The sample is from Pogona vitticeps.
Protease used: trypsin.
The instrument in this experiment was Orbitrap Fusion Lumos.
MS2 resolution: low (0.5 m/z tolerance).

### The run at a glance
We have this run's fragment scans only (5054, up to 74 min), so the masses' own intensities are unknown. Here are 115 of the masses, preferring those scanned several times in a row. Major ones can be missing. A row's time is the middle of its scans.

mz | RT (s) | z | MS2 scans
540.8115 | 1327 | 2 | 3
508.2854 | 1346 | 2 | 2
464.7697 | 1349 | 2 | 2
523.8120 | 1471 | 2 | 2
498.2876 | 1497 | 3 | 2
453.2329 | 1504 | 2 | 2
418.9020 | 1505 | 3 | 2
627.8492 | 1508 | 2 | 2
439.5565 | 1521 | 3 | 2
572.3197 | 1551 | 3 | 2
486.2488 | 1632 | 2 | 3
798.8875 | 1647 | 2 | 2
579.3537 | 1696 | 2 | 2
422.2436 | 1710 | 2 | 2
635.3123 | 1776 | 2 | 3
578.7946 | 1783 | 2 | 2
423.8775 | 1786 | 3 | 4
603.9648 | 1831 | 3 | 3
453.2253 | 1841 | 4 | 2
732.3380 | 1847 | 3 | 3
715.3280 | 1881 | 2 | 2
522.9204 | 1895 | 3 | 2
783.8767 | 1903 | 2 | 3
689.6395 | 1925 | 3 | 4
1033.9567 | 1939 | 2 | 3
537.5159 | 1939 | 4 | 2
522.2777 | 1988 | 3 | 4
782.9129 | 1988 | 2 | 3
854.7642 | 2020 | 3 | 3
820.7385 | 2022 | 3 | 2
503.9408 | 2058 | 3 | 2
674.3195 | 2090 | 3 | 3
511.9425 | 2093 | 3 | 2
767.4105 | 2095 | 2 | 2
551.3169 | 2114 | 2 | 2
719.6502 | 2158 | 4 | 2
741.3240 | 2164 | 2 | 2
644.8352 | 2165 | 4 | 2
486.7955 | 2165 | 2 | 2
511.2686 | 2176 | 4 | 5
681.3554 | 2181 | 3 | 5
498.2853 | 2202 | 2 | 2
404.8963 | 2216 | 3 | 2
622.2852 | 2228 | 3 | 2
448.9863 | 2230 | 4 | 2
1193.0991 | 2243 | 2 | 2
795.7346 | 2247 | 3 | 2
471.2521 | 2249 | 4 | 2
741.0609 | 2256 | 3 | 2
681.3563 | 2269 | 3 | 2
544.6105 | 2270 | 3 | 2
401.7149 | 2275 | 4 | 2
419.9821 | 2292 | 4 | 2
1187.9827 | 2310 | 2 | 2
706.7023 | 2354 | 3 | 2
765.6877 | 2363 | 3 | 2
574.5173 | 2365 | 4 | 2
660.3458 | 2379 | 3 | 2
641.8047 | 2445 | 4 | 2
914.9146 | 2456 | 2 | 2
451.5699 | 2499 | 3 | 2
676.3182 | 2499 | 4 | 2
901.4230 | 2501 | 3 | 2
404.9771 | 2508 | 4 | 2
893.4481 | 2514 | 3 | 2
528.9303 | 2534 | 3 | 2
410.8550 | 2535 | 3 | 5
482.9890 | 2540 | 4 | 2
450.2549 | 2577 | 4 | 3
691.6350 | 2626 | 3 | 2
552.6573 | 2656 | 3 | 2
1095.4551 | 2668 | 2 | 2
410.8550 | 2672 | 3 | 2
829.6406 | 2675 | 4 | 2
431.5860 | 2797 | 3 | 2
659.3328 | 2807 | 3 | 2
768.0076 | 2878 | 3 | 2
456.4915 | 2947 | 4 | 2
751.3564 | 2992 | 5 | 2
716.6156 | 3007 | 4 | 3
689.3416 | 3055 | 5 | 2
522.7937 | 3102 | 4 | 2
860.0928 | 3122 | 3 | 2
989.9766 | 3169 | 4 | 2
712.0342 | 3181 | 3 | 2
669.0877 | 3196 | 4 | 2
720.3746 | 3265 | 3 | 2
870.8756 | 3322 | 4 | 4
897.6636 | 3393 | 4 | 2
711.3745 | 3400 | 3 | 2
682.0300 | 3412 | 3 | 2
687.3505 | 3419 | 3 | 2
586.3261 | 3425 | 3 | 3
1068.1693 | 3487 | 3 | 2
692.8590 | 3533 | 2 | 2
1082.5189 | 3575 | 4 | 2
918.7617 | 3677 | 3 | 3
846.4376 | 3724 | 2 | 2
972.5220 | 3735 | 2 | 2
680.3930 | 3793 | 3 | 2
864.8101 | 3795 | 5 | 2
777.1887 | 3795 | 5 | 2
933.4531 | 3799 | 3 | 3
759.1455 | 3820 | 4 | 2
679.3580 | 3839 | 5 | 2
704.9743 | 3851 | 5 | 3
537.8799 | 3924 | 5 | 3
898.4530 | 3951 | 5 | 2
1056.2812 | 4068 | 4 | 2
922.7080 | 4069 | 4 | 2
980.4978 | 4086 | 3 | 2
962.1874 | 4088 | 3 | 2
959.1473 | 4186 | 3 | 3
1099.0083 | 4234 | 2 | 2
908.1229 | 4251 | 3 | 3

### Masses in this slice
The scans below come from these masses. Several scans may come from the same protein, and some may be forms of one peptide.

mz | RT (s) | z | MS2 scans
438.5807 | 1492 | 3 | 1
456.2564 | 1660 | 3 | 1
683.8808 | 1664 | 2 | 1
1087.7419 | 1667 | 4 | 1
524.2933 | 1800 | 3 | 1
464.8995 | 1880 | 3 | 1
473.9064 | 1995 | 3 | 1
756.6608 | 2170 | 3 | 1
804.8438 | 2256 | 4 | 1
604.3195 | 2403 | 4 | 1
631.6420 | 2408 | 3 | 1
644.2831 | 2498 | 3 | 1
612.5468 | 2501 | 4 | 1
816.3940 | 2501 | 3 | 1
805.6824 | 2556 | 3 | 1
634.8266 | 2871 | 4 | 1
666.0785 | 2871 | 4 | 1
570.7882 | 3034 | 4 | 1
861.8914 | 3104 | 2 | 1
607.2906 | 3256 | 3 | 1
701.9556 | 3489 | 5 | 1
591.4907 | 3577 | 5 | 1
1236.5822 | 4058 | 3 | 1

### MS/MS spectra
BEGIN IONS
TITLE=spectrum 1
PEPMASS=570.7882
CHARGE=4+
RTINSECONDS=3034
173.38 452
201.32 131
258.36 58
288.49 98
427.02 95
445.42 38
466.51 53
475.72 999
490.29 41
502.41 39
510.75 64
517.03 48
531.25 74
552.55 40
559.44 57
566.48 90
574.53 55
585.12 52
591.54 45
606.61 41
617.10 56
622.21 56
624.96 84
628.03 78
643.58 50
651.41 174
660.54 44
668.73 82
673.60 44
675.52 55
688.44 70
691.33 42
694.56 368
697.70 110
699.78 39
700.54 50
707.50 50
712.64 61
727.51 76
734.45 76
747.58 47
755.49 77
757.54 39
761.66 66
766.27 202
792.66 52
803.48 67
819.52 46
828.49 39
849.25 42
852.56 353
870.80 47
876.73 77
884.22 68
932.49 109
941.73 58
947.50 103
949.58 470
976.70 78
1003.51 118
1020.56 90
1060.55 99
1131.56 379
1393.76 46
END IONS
Annotation: 755.49 (y6), 852.56 (y7 +P), 949.58 (y8 +P), 475.72 (y8++), 1020.56 (y9 +A), 1393.76 (y12 +PYL), 697.70 (y12++), 761.66 (y13++ +K), 876.73 (y15++ +DD), 976.70 (y17++ +AE), 201.32 (b2 +SI), 258.36 (b3 +G), 574.53 (b11++), 624.96 (b18+++), 173.38 (a2), 427.02 (y7++ or y11-H2O+++), 651.41 (y5-NH3 or y17+++), 566.48 (precursor-H2O++++)
Likeliest peptide: SIGAAEDDKPYLAPPSMKFSR, probability 0.99

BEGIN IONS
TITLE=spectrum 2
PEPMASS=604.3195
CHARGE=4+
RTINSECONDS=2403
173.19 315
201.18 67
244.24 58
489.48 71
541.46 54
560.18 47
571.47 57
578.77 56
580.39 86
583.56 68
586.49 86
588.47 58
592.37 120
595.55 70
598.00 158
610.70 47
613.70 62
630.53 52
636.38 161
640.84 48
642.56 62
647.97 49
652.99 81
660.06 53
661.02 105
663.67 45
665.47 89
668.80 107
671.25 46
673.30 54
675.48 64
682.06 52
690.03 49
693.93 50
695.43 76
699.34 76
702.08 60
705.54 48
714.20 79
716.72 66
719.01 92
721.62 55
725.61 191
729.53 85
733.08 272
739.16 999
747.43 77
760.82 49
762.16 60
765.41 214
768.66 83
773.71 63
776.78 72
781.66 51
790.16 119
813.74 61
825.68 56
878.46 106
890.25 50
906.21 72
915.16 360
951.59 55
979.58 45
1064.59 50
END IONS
Annotation: 244.24 (y2 +PK), 489.48 (y5 +TGS), 636.38 (y6 +F), 765.41 (y7 +E), 878.46 (y8 +L), 915.16 (y16++), 739.16 (y20+++), 201.18 (b2 +SL), 586.49 (b6), 583.56 (b11++), 640.84 (b12++ +D), 825.68 (b15++ +QQL), 747.43 (y7-H2O), 665.47 (b7-H2O), 173.19 (a2), 733.08 (y20-H2O+++ or y20-NH3+++)
Likeliest peptide: SLGAEKPPKKEDQQLEFTGSPK, probability 0.99

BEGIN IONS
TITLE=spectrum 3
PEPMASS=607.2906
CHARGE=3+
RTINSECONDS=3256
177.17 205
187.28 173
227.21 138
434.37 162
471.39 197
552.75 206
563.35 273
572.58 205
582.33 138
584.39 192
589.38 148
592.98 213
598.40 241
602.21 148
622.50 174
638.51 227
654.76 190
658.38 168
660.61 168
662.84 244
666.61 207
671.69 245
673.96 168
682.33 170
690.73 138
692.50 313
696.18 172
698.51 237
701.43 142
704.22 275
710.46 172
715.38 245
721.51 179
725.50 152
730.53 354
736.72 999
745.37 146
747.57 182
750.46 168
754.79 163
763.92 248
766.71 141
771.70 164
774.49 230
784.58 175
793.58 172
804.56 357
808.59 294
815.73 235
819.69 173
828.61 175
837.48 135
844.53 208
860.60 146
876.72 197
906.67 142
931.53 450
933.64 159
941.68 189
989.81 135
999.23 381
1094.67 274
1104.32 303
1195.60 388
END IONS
Annotation: 471.39 (y4), 844.53 (y7 +DEE), 931.53 (y8 +S), 1094.67 (y9 +Y), 1195.60 (y10 +T), 598.40 (y10++), 654.76 (y11++ +I), 808.59 (y13++ +C(+57.02)F), 837.48 (b14++), 828.61 (b14-H2O++), 177.17 (a2)
Likeliest peptide: GFC(+57.02)FITYSDEEPVKK, probability 0.99

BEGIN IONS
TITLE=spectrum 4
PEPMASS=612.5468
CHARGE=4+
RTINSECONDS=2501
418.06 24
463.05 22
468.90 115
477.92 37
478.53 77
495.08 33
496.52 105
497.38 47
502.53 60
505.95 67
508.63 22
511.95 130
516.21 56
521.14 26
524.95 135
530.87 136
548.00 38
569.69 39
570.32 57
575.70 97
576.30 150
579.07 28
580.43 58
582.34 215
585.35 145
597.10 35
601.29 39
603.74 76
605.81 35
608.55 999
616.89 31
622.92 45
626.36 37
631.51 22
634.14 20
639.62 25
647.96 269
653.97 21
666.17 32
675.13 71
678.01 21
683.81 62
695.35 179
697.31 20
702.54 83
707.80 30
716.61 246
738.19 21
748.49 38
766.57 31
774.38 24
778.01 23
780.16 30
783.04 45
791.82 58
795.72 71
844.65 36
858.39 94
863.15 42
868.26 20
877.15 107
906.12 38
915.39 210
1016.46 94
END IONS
Annotation: 582.34 (y4), 695.35 (y5 +L), 858.39 (y6 +Y), 915.39 (y7 +G), 1016.46 (y8 +T), 605.81 (y10++ +GH), 647.96 (b12++), 530.87 (b15+++ +HTG), 877.15 (b16++ +Y), 585.35 (b16+++), 716.61 (b13++ or y18+++)
Likeliest peptide: EGNVRVSRELPGHTGYLSC(+57.02)C(+57.02)R, probability 0.99

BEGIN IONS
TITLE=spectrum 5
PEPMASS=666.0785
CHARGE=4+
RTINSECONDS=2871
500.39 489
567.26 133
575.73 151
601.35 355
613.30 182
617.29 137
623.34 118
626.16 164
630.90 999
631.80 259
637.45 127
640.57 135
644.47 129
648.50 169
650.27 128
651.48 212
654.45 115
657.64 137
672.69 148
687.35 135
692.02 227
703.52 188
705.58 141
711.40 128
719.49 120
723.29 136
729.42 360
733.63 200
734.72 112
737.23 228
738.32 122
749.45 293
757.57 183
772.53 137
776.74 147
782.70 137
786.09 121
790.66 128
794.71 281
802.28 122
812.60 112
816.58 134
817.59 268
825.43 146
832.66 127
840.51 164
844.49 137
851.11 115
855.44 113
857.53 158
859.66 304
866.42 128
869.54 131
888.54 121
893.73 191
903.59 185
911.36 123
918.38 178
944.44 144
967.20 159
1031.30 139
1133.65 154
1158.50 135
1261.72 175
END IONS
Annotation: 500.39 (y4), 601.35 (y5 +T), 729.42 (y6 +Q), 857.53 (y7 +Q), 944.44 (y8 +S), 703.52 (b6), 816.58 (b7 +L), 903.59 (b8 +S), 1133.65 (b10 +TE), 1261.72 (b11 +Q), 630.90 (b11++), 859.66 (b15++), 967.20 (b17++ +SQ), 1031.30 (b18++ +Q), 711.40 (y6-H2O)
Likeliest peptide: RKSALFLSTEQPDDESQQTPMPR, probability 0.99

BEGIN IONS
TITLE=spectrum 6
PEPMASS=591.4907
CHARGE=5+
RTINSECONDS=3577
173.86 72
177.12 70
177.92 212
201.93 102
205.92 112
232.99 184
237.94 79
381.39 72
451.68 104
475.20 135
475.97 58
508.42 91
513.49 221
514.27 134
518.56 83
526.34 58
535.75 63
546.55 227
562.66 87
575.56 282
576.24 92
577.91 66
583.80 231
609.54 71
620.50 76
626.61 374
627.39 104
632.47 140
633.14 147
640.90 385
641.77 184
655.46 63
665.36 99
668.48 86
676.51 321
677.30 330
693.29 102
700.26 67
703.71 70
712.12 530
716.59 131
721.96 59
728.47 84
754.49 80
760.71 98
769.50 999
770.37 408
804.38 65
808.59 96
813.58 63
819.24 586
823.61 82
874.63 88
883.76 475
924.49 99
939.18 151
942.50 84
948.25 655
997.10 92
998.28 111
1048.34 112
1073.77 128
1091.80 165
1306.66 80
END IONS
Annotation: 808.59 (y7), 518.56 (y9++ +AR), 575.56 (y10++ +N), 640.90 (y11++ +M), 676.51 (y12++ +A), 712.12 (y13++ +A), 475.20 (y13+++), 769.50 (y14++ +D), 513.49 (y14+++), 819.24 (y15++ +V), 546.55 (y15+++), 883.76 (y16++ +E), 948.25 (y17++ +E), 632.47 (y17+++), 665.36 (y18+++ +V), 1048.34 (y19++ +T), 1091.80 (y20++ +S), 508.42 (b5), 609.54 (b6 +T), 1073.77 (b20++), 874.63 (y16-H2O++), 939.18 (y17-H2O++), 754.49 (b7-H2O), 942.50 (b9-H2O), 177.12 (a2), 693.29 (y6-H2O or y19-H2O+++)
Likeliest peptide: GFGFVTYSTVEEVDAAMNARPHKVDGR, probability 0.99

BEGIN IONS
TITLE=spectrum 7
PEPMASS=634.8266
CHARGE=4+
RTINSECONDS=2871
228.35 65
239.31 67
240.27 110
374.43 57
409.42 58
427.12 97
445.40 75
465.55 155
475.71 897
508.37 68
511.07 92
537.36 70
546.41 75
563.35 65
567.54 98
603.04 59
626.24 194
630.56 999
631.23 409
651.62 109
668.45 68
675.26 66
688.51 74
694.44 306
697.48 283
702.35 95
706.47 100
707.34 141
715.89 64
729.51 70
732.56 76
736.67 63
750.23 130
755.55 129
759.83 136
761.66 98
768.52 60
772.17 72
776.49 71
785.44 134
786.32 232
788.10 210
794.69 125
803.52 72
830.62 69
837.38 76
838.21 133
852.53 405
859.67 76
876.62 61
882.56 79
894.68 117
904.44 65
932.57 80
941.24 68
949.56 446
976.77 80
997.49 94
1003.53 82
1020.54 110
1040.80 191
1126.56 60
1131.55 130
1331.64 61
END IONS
Against scan 1, the neutral mass is about 256.15 Da heavier. The peaks in common include that scan's y7, y8, y8++, y9, y12++, y13++, y15++ and y17++. Moved by the same mass, divided by the ion's charge: scan 1's b11++ to 702.35 (b13++ here).
Annotation: 409.42 (y3 +FSR), 537.36 (y4 +K), 668.45 (y5 +M), 755.55 (y6 +S), 852.53 (y7 +P), 949.56 (y8 +P), 475.71 (y8++), 1020.54 (y9 +A), 511.07 (y9++), 567.54 (y10++ +L), 697.48 (y12++ +PY), 465.55 (y12+++), 761.66 (y13++ +K), 876.62 (y15++ +DD), 941.24 (y16++ +E), 976.77 (y17++ +A), 651.62 (y17+++), 1040.80 (y19++ +GA), 694.44 (y19+++), 785.44 (b8), 702.35 (b13++), 794.69 (b15++ +LA), 788.10 (b22+++), 240.27 (b2-NH3), 768.52 (b8-NH3), 997.49 (b10-H2O), 1126.56 (b11-NH3), 563.35 (b11-H2O++), 427.12 (y7++ or y11-H2O+++), 630.56 (precursor-H2O++++)
Likeliest peptide: QKSIGAAEDDKPYLAPPSMKFSR, probability 0.99

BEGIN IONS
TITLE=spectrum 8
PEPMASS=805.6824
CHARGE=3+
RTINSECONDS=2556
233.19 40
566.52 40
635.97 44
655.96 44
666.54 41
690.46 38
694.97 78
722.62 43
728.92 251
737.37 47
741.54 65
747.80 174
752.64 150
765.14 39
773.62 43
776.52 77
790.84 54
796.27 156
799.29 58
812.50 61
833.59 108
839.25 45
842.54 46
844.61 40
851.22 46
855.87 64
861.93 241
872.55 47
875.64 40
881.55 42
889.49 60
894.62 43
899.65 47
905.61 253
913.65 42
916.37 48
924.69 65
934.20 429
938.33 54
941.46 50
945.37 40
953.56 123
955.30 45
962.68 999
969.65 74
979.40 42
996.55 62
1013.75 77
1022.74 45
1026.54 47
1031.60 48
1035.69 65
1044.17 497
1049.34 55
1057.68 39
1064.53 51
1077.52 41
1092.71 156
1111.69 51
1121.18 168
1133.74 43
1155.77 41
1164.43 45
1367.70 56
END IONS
Annotation: 812.50 (y7), 666.54 (y14++), 694.97 (y15++ +G), 776.52 (y16++ +Y), 833.59 (y18++ +GG), 861.93 (y19++ +G), 905.61 (y20++ +S), 934.20 (y21++ +G), 962.68 (y22++ +G), 1044.17 (y23++ +Y), 1092.71 (y24++ +P), 728.92 (y24+++), 1121.18 (y25++ +G), 747.80 (y25+++), 1164.43 (y26++ +S), 1026.54 (y10-NH3), 953.56 (y22-H2O++), 796.27 (y17-H2O++ or y17-NH3++)
Likeliest peptide: SSGPYGGSGGGYGGSGSGSSYGGGRRF, probability 0.99

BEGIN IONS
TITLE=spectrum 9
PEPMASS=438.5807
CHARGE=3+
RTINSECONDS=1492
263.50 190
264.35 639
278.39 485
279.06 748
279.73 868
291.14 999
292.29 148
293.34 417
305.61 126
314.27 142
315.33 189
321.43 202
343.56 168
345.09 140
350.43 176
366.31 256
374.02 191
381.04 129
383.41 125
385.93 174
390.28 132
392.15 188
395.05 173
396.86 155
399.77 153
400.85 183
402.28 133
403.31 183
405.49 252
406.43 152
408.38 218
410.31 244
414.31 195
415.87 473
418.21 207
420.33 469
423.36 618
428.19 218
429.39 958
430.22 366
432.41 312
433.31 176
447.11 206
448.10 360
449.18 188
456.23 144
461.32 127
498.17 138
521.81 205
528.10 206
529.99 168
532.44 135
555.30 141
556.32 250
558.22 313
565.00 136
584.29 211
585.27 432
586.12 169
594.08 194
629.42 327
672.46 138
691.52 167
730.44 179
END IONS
Annotation: 461.32 (y4), 532.44 (y5 +A), 629.42 (y6 +P), 315.33 (y6++), 730.44 (y7 +T), 565.00 (y11++), 456.23 (b5), 584.29 (b6 +Q)
Likeliest peptide: GKAQAQTPATKGR, probability 0.90

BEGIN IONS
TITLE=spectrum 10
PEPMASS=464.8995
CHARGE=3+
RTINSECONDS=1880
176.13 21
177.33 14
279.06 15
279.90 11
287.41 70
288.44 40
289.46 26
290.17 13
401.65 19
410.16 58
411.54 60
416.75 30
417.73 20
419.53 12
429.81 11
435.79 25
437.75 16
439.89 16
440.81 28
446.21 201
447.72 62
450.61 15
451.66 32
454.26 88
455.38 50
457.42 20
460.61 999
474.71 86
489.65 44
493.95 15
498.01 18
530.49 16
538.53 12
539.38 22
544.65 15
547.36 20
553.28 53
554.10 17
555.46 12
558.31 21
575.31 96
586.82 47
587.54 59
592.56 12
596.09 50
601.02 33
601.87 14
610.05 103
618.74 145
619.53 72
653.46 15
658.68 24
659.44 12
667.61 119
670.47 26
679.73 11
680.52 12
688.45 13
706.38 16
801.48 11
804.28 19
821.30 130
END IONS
Annotation: nothing assigned
Likeliest peptide: no reliable match

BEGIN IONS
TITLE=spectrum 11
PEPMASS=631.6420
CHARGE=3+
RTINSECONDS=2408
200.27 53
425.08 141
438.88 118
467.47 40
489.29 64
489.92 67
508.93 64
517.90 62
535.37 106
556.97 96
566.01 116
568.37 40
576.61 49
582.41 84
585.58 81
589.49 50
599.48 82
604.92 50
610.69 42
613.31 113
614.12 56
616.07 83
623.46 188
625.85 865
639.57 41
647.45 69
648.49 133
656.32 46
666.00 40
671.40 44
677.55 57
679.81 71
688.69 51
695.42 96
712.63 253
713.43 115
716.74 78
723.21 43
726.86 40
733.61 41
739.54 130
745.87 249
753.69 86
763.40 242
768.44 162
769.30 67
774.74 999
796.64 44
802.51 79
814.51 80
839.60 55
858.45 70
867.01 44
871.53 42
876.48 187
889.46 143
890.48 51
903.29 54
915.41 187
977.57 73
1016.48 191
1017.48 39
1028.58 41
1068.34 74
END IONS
Annotation: 535.37 (y5), 648.49 (y6 +L), 763.40 (y7 +D), 876.48 (y8 +L), 438.88 (y8++), 839.60 (y15++), 802.51 (b7), 889.46 (b8 +S), 566.01 (b10++ +KL), 623.46 (b11++ +D), 679.81 (b12++ +L), 858.45 (y8-H2O), 556.97 (b10-H2O++), 625.85 (precursor-H2O+++), 890.48 (b8 13C)
Likeliest peptide: SQDRPMSSKLDLSESGR, probability 0.99

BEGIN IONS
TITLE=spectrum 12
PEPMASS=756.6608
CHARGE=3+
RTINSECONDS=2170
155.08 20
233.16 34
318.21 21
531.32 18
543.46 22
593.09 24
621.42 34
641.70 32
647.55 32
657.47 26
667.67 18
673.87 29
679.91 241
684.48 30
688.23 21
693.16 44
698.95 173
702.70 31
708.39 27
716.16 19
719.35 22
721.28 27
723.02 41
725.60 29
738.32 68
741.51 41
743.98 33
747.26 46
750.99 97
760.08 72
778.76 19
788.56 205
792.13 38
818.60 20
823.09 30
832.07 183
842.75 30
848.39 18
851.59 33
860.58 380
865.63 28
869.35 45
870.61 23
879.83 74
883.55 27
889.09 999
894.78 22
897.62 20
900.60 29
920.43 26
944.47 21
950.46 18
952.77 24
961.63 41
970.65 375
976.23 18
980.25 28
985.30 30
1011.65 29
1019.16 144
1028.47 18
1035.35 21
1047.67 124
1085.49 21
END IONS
Against scan 8, the neutral mass is about 147.06 Da lighter. Moved by the same mass, divided by the ion's charge: scan 8's y15++ to 621.42 (y14++ here), y18++ to 760.08 (y17++ here), y19++ to 788.56 (y18++ here), y20++ to 832.07 (y19++ here), y21++ to 860.58 (y20++ here).
Annotation: 621.42 (y14++), 760.08 (y17++ +GGY), 788.56 (y18++ +G), 832.07 (y19++ +S), 860.58 (y20++ +G), 889.09 (y21++ +G), 970.65 (y22++ +Y), 1019.16 (y23++ +P), 679.91 (y23+++), 698.95 (y24+++ +G), 1047.67 (y24++ or b25++)
Likeliest peptide: SSGPYGGSGGGYGGSGSGSSYGGGRR, probability 0.90

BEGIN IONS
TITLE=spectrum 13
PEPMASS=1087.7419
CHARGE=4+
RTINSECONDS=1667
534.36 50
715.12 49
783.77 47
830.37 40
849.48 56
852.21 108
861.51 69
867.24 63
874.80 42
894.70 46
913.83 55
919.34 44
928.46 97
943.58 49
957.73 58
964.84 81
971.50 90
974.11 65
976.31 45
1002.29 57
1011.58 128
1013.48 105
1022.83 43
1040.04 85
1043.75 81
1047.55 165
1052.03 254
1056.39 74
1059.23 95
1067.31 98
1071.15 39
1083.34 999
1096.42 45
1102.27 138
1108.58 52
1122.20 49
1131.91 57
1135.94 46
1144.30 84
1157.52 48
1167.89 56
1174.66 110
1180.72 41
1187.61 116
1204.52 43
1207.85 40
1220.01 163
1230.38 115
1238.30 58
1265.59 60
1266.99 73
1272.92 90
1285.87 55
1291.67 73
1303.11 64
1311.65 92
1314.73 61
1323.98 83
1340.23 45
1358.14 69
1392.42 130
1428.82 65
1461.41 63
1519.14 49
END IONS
Annotation: 534.36 (y6), 1174.66 (y11), 1311.65 (y12 +H), 971.50 (y18++), 1040.04 (y19++ +H), 1108.58 (y20++ +H), 1323.98 (y24++), 1392.42 (y25++ +H), 1102.27 (y29+++), 1428.82 (b13), 852.21 (b15++ +HH), 1067.31 (b19++), 1519.14 (b27++), 1013.48 (b27+++), 1144.30 (b30+++ +HQQ), 1157.52 (y11-NH3), 1083.34 (precursor-H2O++++)
Likeliest peptide: SGPGQQHHQSQQQHHSSQQHHSSLSQQHQQQQQGSGGEK, probability 0.90

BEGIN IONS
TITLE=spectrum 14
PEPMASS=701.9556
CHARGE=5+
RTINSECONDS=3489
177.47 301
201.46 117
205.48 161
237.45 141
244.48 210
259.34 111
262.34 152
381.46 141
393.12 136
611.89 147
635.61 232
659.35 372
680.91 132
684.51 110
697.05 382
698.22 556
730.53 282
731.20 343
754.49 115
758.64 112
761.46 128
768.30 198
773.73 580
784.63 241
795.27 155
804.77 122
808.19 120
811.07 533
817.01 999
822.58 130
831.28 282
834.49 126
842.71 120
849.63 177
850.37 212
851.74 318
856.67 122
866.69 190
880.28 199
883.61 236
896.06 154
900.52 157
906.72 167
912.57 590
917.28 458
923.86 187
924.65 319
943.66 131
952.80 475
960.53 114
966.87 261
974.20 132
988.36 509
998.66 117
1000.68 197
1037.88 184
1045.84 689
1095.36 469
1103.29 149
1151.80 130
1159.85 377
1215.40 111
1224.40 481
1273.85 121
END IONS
Relative to scan 6, the neutral mass is about 552.32 Da heavier. Moved by the same mass, divided by the ion's charge: scan 6's y10++ to 851.74 (y15++ here), y11++ to 917.28 (y16++ here), y12++ to 952.80 (y17++ here), y13++ to 988.36 (y18++ here), y14++ to 1045.84 (y19++ here).
Annotation: 784.63 (y7), 998.66 (y9 +VD), 680.91 (y12++ +PHK), 851.74 (y15++ +NAR), 917.28 (y16++ +M), 611.89 (y16+++), 952.80 (y17++ +A), 635.61 (y17+++), 988.36 (y18++ +A), 1045.84 (y19++ +D), 1095.36 (y20++ +V), 730.53 (y20+++), 1159.85 (y21++ +E), 773.73 (y21+++), 1224.40 (y22++ +E), 1273.85 (y23++ +V), 849.63 (y23+++), 912.57 (y25+++ +ST), 966.87 (y26+++ +Y), 960.53 (b9), 659.35 (y18+++ or b12++)
Likeliest peptide: GFGFVTYSTVEEVDAAMNARPHKVDGRVVEPK, probability 0.99

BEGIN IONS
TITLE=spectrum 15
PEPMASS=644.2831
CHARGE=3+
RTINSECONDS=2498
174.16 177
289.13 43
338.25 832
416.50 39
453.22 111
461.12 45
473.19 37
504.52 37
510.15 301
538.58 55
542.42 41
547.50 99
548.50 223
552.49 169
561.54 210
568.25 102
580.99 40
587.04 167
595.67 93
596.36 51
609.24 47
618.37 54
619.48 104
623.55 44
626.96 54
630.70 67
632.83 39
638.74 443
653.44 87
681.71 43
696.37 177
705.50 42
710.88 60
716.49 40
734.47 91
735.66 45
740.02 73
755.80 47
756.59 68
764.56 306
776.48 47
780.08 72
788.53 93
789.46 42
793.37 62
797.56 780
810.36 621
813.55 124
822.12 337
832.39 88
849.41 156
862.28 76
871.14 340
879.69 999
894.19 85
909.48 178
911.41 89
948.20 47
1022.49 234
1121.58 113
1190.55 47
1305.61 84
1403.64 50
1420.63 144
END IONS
Annotation: nothing assigned
Likeliest peptide: no peptide assigned

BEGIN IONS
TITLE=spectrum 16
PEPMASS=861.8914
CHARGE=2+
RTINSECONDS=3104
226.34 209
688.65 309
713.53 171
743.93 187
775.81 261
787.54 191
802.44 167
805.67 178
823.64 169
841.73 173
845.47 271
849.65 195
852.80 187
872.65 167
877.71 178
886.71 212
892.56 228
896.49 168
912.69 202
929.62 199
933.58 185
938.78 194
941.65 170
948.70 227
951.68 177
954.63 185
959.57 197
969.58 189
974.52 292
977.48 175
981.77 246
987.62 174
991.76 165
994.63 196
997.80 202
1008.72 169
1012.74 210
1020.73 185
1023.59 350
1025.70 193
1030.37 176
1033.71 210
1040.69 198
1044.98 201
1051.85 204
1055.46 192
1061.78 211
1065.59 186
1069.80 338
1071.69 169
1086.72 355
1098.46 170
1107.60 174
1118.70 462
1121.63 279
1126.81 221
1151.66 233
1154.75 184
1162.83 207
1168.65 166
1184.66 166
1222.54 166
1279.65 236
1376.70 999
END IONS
Annotation: 845.47 (y6), 974.52 (y7 +E), 1121.63 (y8 +F), 1222.54 (y9 +T), 1279.65 (y10 +G), 1376.70 (y11 +P), 688.65 (y11++), 1023.59 (b9-H2O)
Likeliest peptide: FAQPGTFEYEYSQR, probability 0.90

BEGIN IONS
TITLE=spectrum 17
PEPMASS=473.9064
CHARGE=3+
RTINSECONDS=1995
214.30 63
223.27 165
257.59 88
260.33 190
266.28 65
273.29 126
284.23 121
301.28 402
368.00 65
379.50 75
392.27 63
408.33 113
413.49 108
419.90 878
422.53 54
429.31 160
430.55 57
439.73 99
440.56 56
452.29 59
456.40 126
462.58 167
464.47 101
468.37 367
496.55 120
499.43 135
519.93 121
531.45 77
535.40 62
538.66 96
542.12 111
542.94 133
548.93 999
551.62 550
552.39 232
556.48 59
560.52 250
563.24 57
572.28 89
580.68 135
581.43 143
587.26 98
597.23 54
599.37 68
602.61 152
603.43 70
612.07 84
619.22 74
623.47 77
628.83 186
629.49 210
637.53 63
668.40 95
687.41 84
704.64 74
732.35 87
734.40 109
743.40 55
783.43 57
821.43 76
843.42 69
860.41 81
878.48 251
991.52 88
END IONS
Annotation: 260.33 (y2 +IK), 734.40 (y6), 821.43 (y7 +S), 878.48 (y8 +G), 439.73 (y8++), 991.52 (y9 +I), 496.55 (y9++), 560.52 (y10++ +Q), 419.90 (y11+++ +H), 301.28 (b2 +YH), 429.31 (b3 +Q), 599.37 (b5 +IG), 743.40 (b7 +SG), 637.53 (b11++), 531.45 (y4-H2O), 551.62 (y10-H2O++), 668.40 (b6-H2O), 273.29 (a2), 468.37 (precursor-H2O+++)
Likeliest peptide: YHQIGSGKC(+57.02)EIK, probability 0.99

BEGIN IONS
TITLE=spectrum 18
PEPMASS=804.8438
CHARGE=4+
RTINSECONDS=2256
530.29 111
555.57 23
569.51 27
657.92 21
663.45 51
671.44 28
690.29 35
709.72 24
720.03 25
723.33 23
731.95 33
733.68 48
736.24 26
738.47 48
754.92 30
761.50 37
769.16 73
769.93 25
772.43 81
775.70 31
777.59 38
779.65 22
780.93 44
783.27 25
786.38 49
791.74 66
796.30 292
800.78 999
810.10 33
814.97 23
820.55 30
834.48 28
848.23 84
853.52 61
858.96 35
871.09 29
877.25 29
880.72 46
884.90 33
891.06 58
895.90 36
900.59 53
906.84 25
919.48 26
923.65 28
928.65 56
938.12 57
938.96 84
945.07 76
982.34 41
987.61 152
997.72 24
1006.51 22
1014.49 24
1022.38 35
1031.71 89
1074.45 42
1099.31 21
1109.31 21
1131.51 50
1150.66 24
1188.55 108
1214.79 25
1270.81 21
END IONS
Annotation: 530.29 (y5), 772.43 (y7 +NQ), 1074.45 (y10 +SSQ), 1131.51 (y11 +G), 1188.55 (y12 +G), 1031.71 (y19++), 987.61 (y9 or y27+++), 800.78 (precursor-H2O++++)
Likeliest peptide: QQKEEGC(+57.02)GTHWDNSFSHGGSSQNQPNSGR, probability 0.99

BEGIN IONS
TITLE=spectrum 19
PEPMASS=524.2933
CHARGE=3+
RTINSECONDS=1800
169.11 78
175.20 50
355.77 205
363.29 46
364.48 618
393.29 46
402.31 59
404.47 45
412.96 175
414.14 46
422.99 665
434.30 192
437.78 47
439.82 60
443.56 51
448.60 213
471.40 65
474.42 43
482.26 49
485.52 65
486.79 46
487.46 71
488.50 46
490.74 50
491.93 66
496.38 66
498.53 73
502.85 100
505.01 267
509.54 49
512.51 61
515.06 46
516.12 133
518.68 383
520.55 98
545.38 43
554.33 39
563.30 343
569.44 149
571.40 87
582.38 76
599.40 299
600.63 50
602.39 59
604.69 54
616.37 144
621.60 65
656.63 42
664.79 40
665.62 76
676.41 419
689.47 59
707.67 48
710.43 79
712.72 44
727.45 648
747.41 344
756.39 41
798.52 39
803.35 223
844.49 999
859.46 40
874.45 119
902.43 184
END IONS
Annotation: 175.20 (y1 +R), 363.29 (y3 +ST), 434.30 (y4 +A), 563.30 (y5 +E), 676.41 (y6 +L), 747.41 (y7 +A), 844.49 (y8 +P), 422.99 (y8++), 486.79 (y9++ +K), 471.40 (b4), 599.40 (b5 +Q), 727.45 (b6 +K), 364.48 (b6++), 412.96 (b7++ +P), 448.60 (b8++ +A), 505.01 (b9++ +L), 569.44 (b10++ +E), 545.38 (y5-H2O), 582.38 (b5-NH3), 710.43 (b6-NH3), 571.40 (a5), 518.68 (precursor-H2O+++)
Likeliest peptide: RKEGQKPALEASTR, probability 0.99

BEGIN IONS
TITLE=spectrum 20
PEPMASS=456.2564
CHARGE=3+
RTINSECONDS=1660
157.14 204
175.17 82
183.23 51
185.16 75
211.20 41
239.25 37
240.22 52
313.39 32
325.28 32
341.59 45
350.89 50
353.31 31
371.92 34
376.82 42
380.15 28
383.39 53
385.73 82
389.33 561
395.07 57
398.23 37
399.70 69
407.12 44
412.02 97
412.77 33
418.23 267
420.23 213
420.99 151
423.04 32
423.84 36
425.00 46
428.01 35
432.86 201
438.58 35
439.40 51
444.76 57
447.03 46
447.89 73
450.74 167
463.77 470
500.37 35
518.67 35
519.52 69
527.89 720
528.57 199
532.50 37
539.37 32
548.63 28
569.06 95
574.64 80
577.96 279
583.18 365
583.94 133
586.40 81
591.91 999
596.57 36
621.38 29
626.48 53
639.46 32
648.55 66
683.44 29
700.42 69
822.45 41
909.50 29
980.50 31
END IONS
Annotation: 175.17 (y1 +R), 371.92 (y6++), 420.23 (y7++ +P), 463.77 (y8++ +S), 527.89 (y9++ +K), 591.91 (y10++ +Q), 648.55 (y11++ +L), 432.86 (y11+++), 185.16 (b2 +AL), 532.50 (b10++), 157.14 (a2 or y1-H2O)
Likeliest peptide: ALQKSPGPQRER, probability 0.99

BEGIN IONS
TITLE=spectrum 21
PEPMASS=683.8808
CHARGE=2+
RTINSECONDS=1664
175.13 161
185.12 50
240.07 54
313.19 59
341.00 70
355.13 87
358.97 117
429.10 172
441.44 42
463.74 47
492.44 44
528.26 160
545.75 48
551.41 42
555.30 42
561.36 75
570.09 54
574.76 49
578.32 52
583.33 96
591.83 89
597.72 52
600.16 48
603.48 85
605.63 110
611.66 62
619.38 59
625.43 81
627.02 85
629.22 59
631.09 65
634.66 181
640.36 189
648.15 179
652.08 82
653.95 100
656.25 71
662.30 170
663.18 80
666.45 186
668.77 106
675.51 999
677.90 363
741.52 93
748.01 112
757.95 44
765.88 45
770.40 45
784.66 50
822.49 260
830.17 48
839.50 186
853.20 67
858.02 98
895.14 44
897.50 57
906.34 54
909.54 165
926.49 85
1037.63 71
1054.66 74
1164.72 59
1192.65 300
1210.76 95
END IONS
Same neutral mass as scan 20, at another charge and at about the same time. Recurring here: scan 20's b2, y1, y8++ and y10++.
Annotation: 175.13 (y1 +R), 839.50 (y7), 926.49 (y8 +S), 463.74 (y8++), 1054.66 (y9 +K), 591.83 (y10++ +Q), 185.12 (b2 +AL), 313.19 (b3 +Q), 441.44 (b4 +K), 528.26 (b5 +S), 625.43 (b6 +P), 1192.65 (b11), 822.49 (y7-NH3), 909.54 (y8-NH3), 1037.63 (y9-NH3)
Likeliest peptide: ALQKSPGPQRER, probability 0.99

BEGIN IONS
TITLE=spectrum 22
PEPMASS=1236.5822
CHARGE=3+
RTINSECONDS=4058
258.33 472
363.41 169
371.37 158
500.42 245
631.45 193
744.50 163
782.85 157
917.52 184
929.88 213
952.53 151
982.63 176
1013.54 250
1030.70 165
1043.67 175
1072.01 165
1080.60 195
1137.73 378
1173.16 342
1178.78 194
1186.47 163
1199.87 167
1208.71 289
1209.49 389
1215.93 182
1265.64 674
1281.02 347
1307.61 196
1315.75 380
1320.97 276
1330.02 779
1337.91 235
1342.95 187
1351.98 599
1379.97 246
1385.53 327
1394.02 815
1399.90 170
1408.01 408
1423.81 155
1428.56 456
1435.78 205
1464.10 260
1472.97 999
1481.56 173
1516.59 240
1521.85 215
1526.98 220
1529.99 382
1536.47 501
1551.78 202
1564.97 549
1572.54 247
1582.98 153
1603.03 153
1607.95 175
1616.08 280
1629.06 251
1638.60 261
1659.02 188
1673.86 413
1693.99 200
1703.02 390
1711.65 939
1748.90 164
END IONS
Annotation: 1673.86 (y15), 929.88 (y17++ +LA), 1582.98 (y28++), 1711.65 (y30++ +PC(+57.02)), 1030.70 (b9), 1423.81 (b12 +QQH), 1551.78 (b13 +Q), 982.63 (b17++), 1186.47 (b21++), 1281.02 (b23++ +GM), 1351.98 (b25++ +AA), 1408.01 (b26++ +L), 1472.97 (b27++ +E), 1536.47 (b28++ +Q), 1013.54 (b9-NH3), 1607.95 (b29-H2O++), 1307.61 (b24-NH3++ or b24-H2O++)
Likeliest peptide: ASQPC(+57.02)LEMIQQHQGLELASLHGMAALEQC(+57.02)LSEQ, probability 0.99

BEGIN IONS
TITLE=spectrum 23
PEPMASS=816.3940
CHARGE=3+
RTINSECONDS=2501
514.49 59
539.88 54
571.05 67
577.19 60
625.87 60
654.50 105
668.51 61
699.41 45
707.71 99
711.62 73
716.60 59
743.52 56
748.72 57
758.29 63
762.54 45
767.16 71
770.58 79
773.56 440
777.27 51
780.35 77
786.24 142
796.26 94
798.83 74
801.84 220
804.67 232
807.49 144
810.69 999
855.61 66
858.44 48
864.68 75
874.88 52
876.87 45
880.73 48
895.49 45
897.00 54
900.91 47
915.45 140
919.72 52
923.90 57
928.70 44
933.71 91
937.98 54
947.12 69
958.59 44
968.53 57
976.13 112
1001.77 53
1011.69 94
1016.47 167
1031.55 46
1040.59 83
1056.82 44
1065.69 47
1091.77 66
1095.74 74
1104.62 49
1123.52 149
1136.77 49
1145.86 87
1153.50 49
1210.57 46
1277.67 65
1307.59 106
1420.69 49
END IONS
The same neutral mass as scan 4, in a different charge state and at about the same time. The peaks in common include that scan's y6, y7 and y8.
Annotation: 858.44 (y6), 915.45 (y7 +G), 1016.47 (y8 +T), 1153.50 (y9 +H), 1210.57 (y10 +G), 1307.59 (y11 +P), 654.50 (y11++), 1420.69 (y12 +L), 897.00 (y15++ +SRE), 773.56 (y20+++), 571.05 (b10++), 933.71 (b17++), 1123.52 (b10-NH3), 810.69 (precursor-H2O+++)
Likeliest peptide: EGNVRVSRELPGHTGYLSC(+57.02)C(+57.02)R, probability 0.99

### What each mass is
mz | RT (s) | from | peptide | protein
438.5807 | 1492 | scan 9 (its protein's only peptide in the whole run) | GKAQAQTPATKGR | TTBK1 (rests on one peptide)
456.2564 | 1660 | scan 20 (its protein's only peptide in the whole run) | ALQKSPGPQRER | BRAF (rests on one peptide)
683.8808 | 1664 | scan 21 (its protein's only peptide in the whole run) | ALQKSPGPQRER | BRAF (rests on one peptide)
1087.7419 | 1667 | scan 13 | SGPGQQHHQSQQQHHSSQQHHSSLSQQHQQQQQGSGGEK | SFPQ
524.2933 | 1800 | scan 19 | RKEGQKPALEASTR | ZNF638
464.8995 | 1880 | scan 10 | not assigned | -
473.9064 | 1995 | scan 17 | YHQIGSGKC(+57.02)EIK | HNRNPDL
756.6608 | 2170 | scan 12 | SSGPYGGSGGGYGGSGSGSSYGGGRR | HNRNPA1
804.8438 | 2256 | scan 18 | QQKEEGC(+57.02)GTHWDNSFSHGGSSQNQPNSGR | ZNF638
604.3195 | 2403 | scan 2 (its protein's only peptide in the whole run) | SLGAEKPPKKEDQQLEFTGSPK | SMAP1 (rests on one peptide)
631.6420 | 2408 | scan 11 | SQDRPMSSKLDLSESGR | ZNF638
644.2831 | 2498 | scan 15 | not assigned | -
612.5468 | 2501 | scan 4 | EGNVRVSRELPGHTGYLSC(+57.02)C(+57.02)R | GNB4
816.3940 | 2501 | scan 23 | EGNVRVSRELPGHTGYLSC(+57.02)C(+57.02)R | GNB4
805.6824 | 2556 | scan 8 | SSGPYGGSGGGYGGSGSGSSYGGGRRF | HNRNPA1
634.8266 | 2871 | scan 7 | QKSIGAAEDDKPYLAPPSMKFSR | SHANK1
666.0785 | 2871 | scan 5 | RKSALFLSTEQPDDESQQTPMPR | SHANK1
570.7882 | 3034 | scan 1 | SIGAAEDDKPYLAPPSMKFSR | SHANK1
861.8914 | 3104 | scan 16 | FAQPGTFEYEYSQR | SFPQ
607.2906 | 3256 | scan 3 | GFC(+57.02)FITYSDEEPVKK | HNRNPDL
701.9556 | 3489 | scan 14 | GFGFVTYSTVEEVDAAMNARPHKVDGRVVEPK | HNRNPA1
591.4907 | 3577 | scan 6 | GFGFVTYSTVEEVDAAMNARPHKVDGR | HNRNPA1
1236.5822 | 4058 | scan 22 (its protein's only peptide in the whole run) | ASQPC(+57.02)LEMIQQHQGLELASLHGMAALEQC(+57.02)LSEQ | NCDN (rests on one peptide)

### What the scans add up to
- Scans 1, 5 and 7: 3 peptides of SH3 and multiple ankyrin repeat domains protein 1 isoform X1 (SHANK1, A0ABM5GSB1). These scans cover residues 841-863 and 1100-1122 of its 1859 residues.
- Scans 3 and 17: 2 peptides of Heterogeneous nuclear ribonucleoprotein D-like (HNRNPDL, A0A6J0UFC2). These scans cover residues 167-181 and 187-198 of its 311 residues.
- Scans 6, 8, 12 and 14: 4 peptides of Heterogeneous nuclear ribonucleoprotein A1 isoform X1 (HNRNPA1, A0A6J0SUQ6). These scans cover residues 69-100 and 339-365 of its 365 residues.
- Scans 11, 18 and 19: 3 peptides of Zinc finger protein 638 isoform X2 (ZNF638, A0ABM5GKU6). These scans cover residues 93-121, 1496-1509 and 1524-1540 of its 2191 residues.
- Scans 13 and 16: 2 peptides of Splicing factor, proline- and glutamine-rich isoform X1 (SFPQ, A0A6J0UV14). These scans cover residues 233-271 and 480-493 of its 721 residues.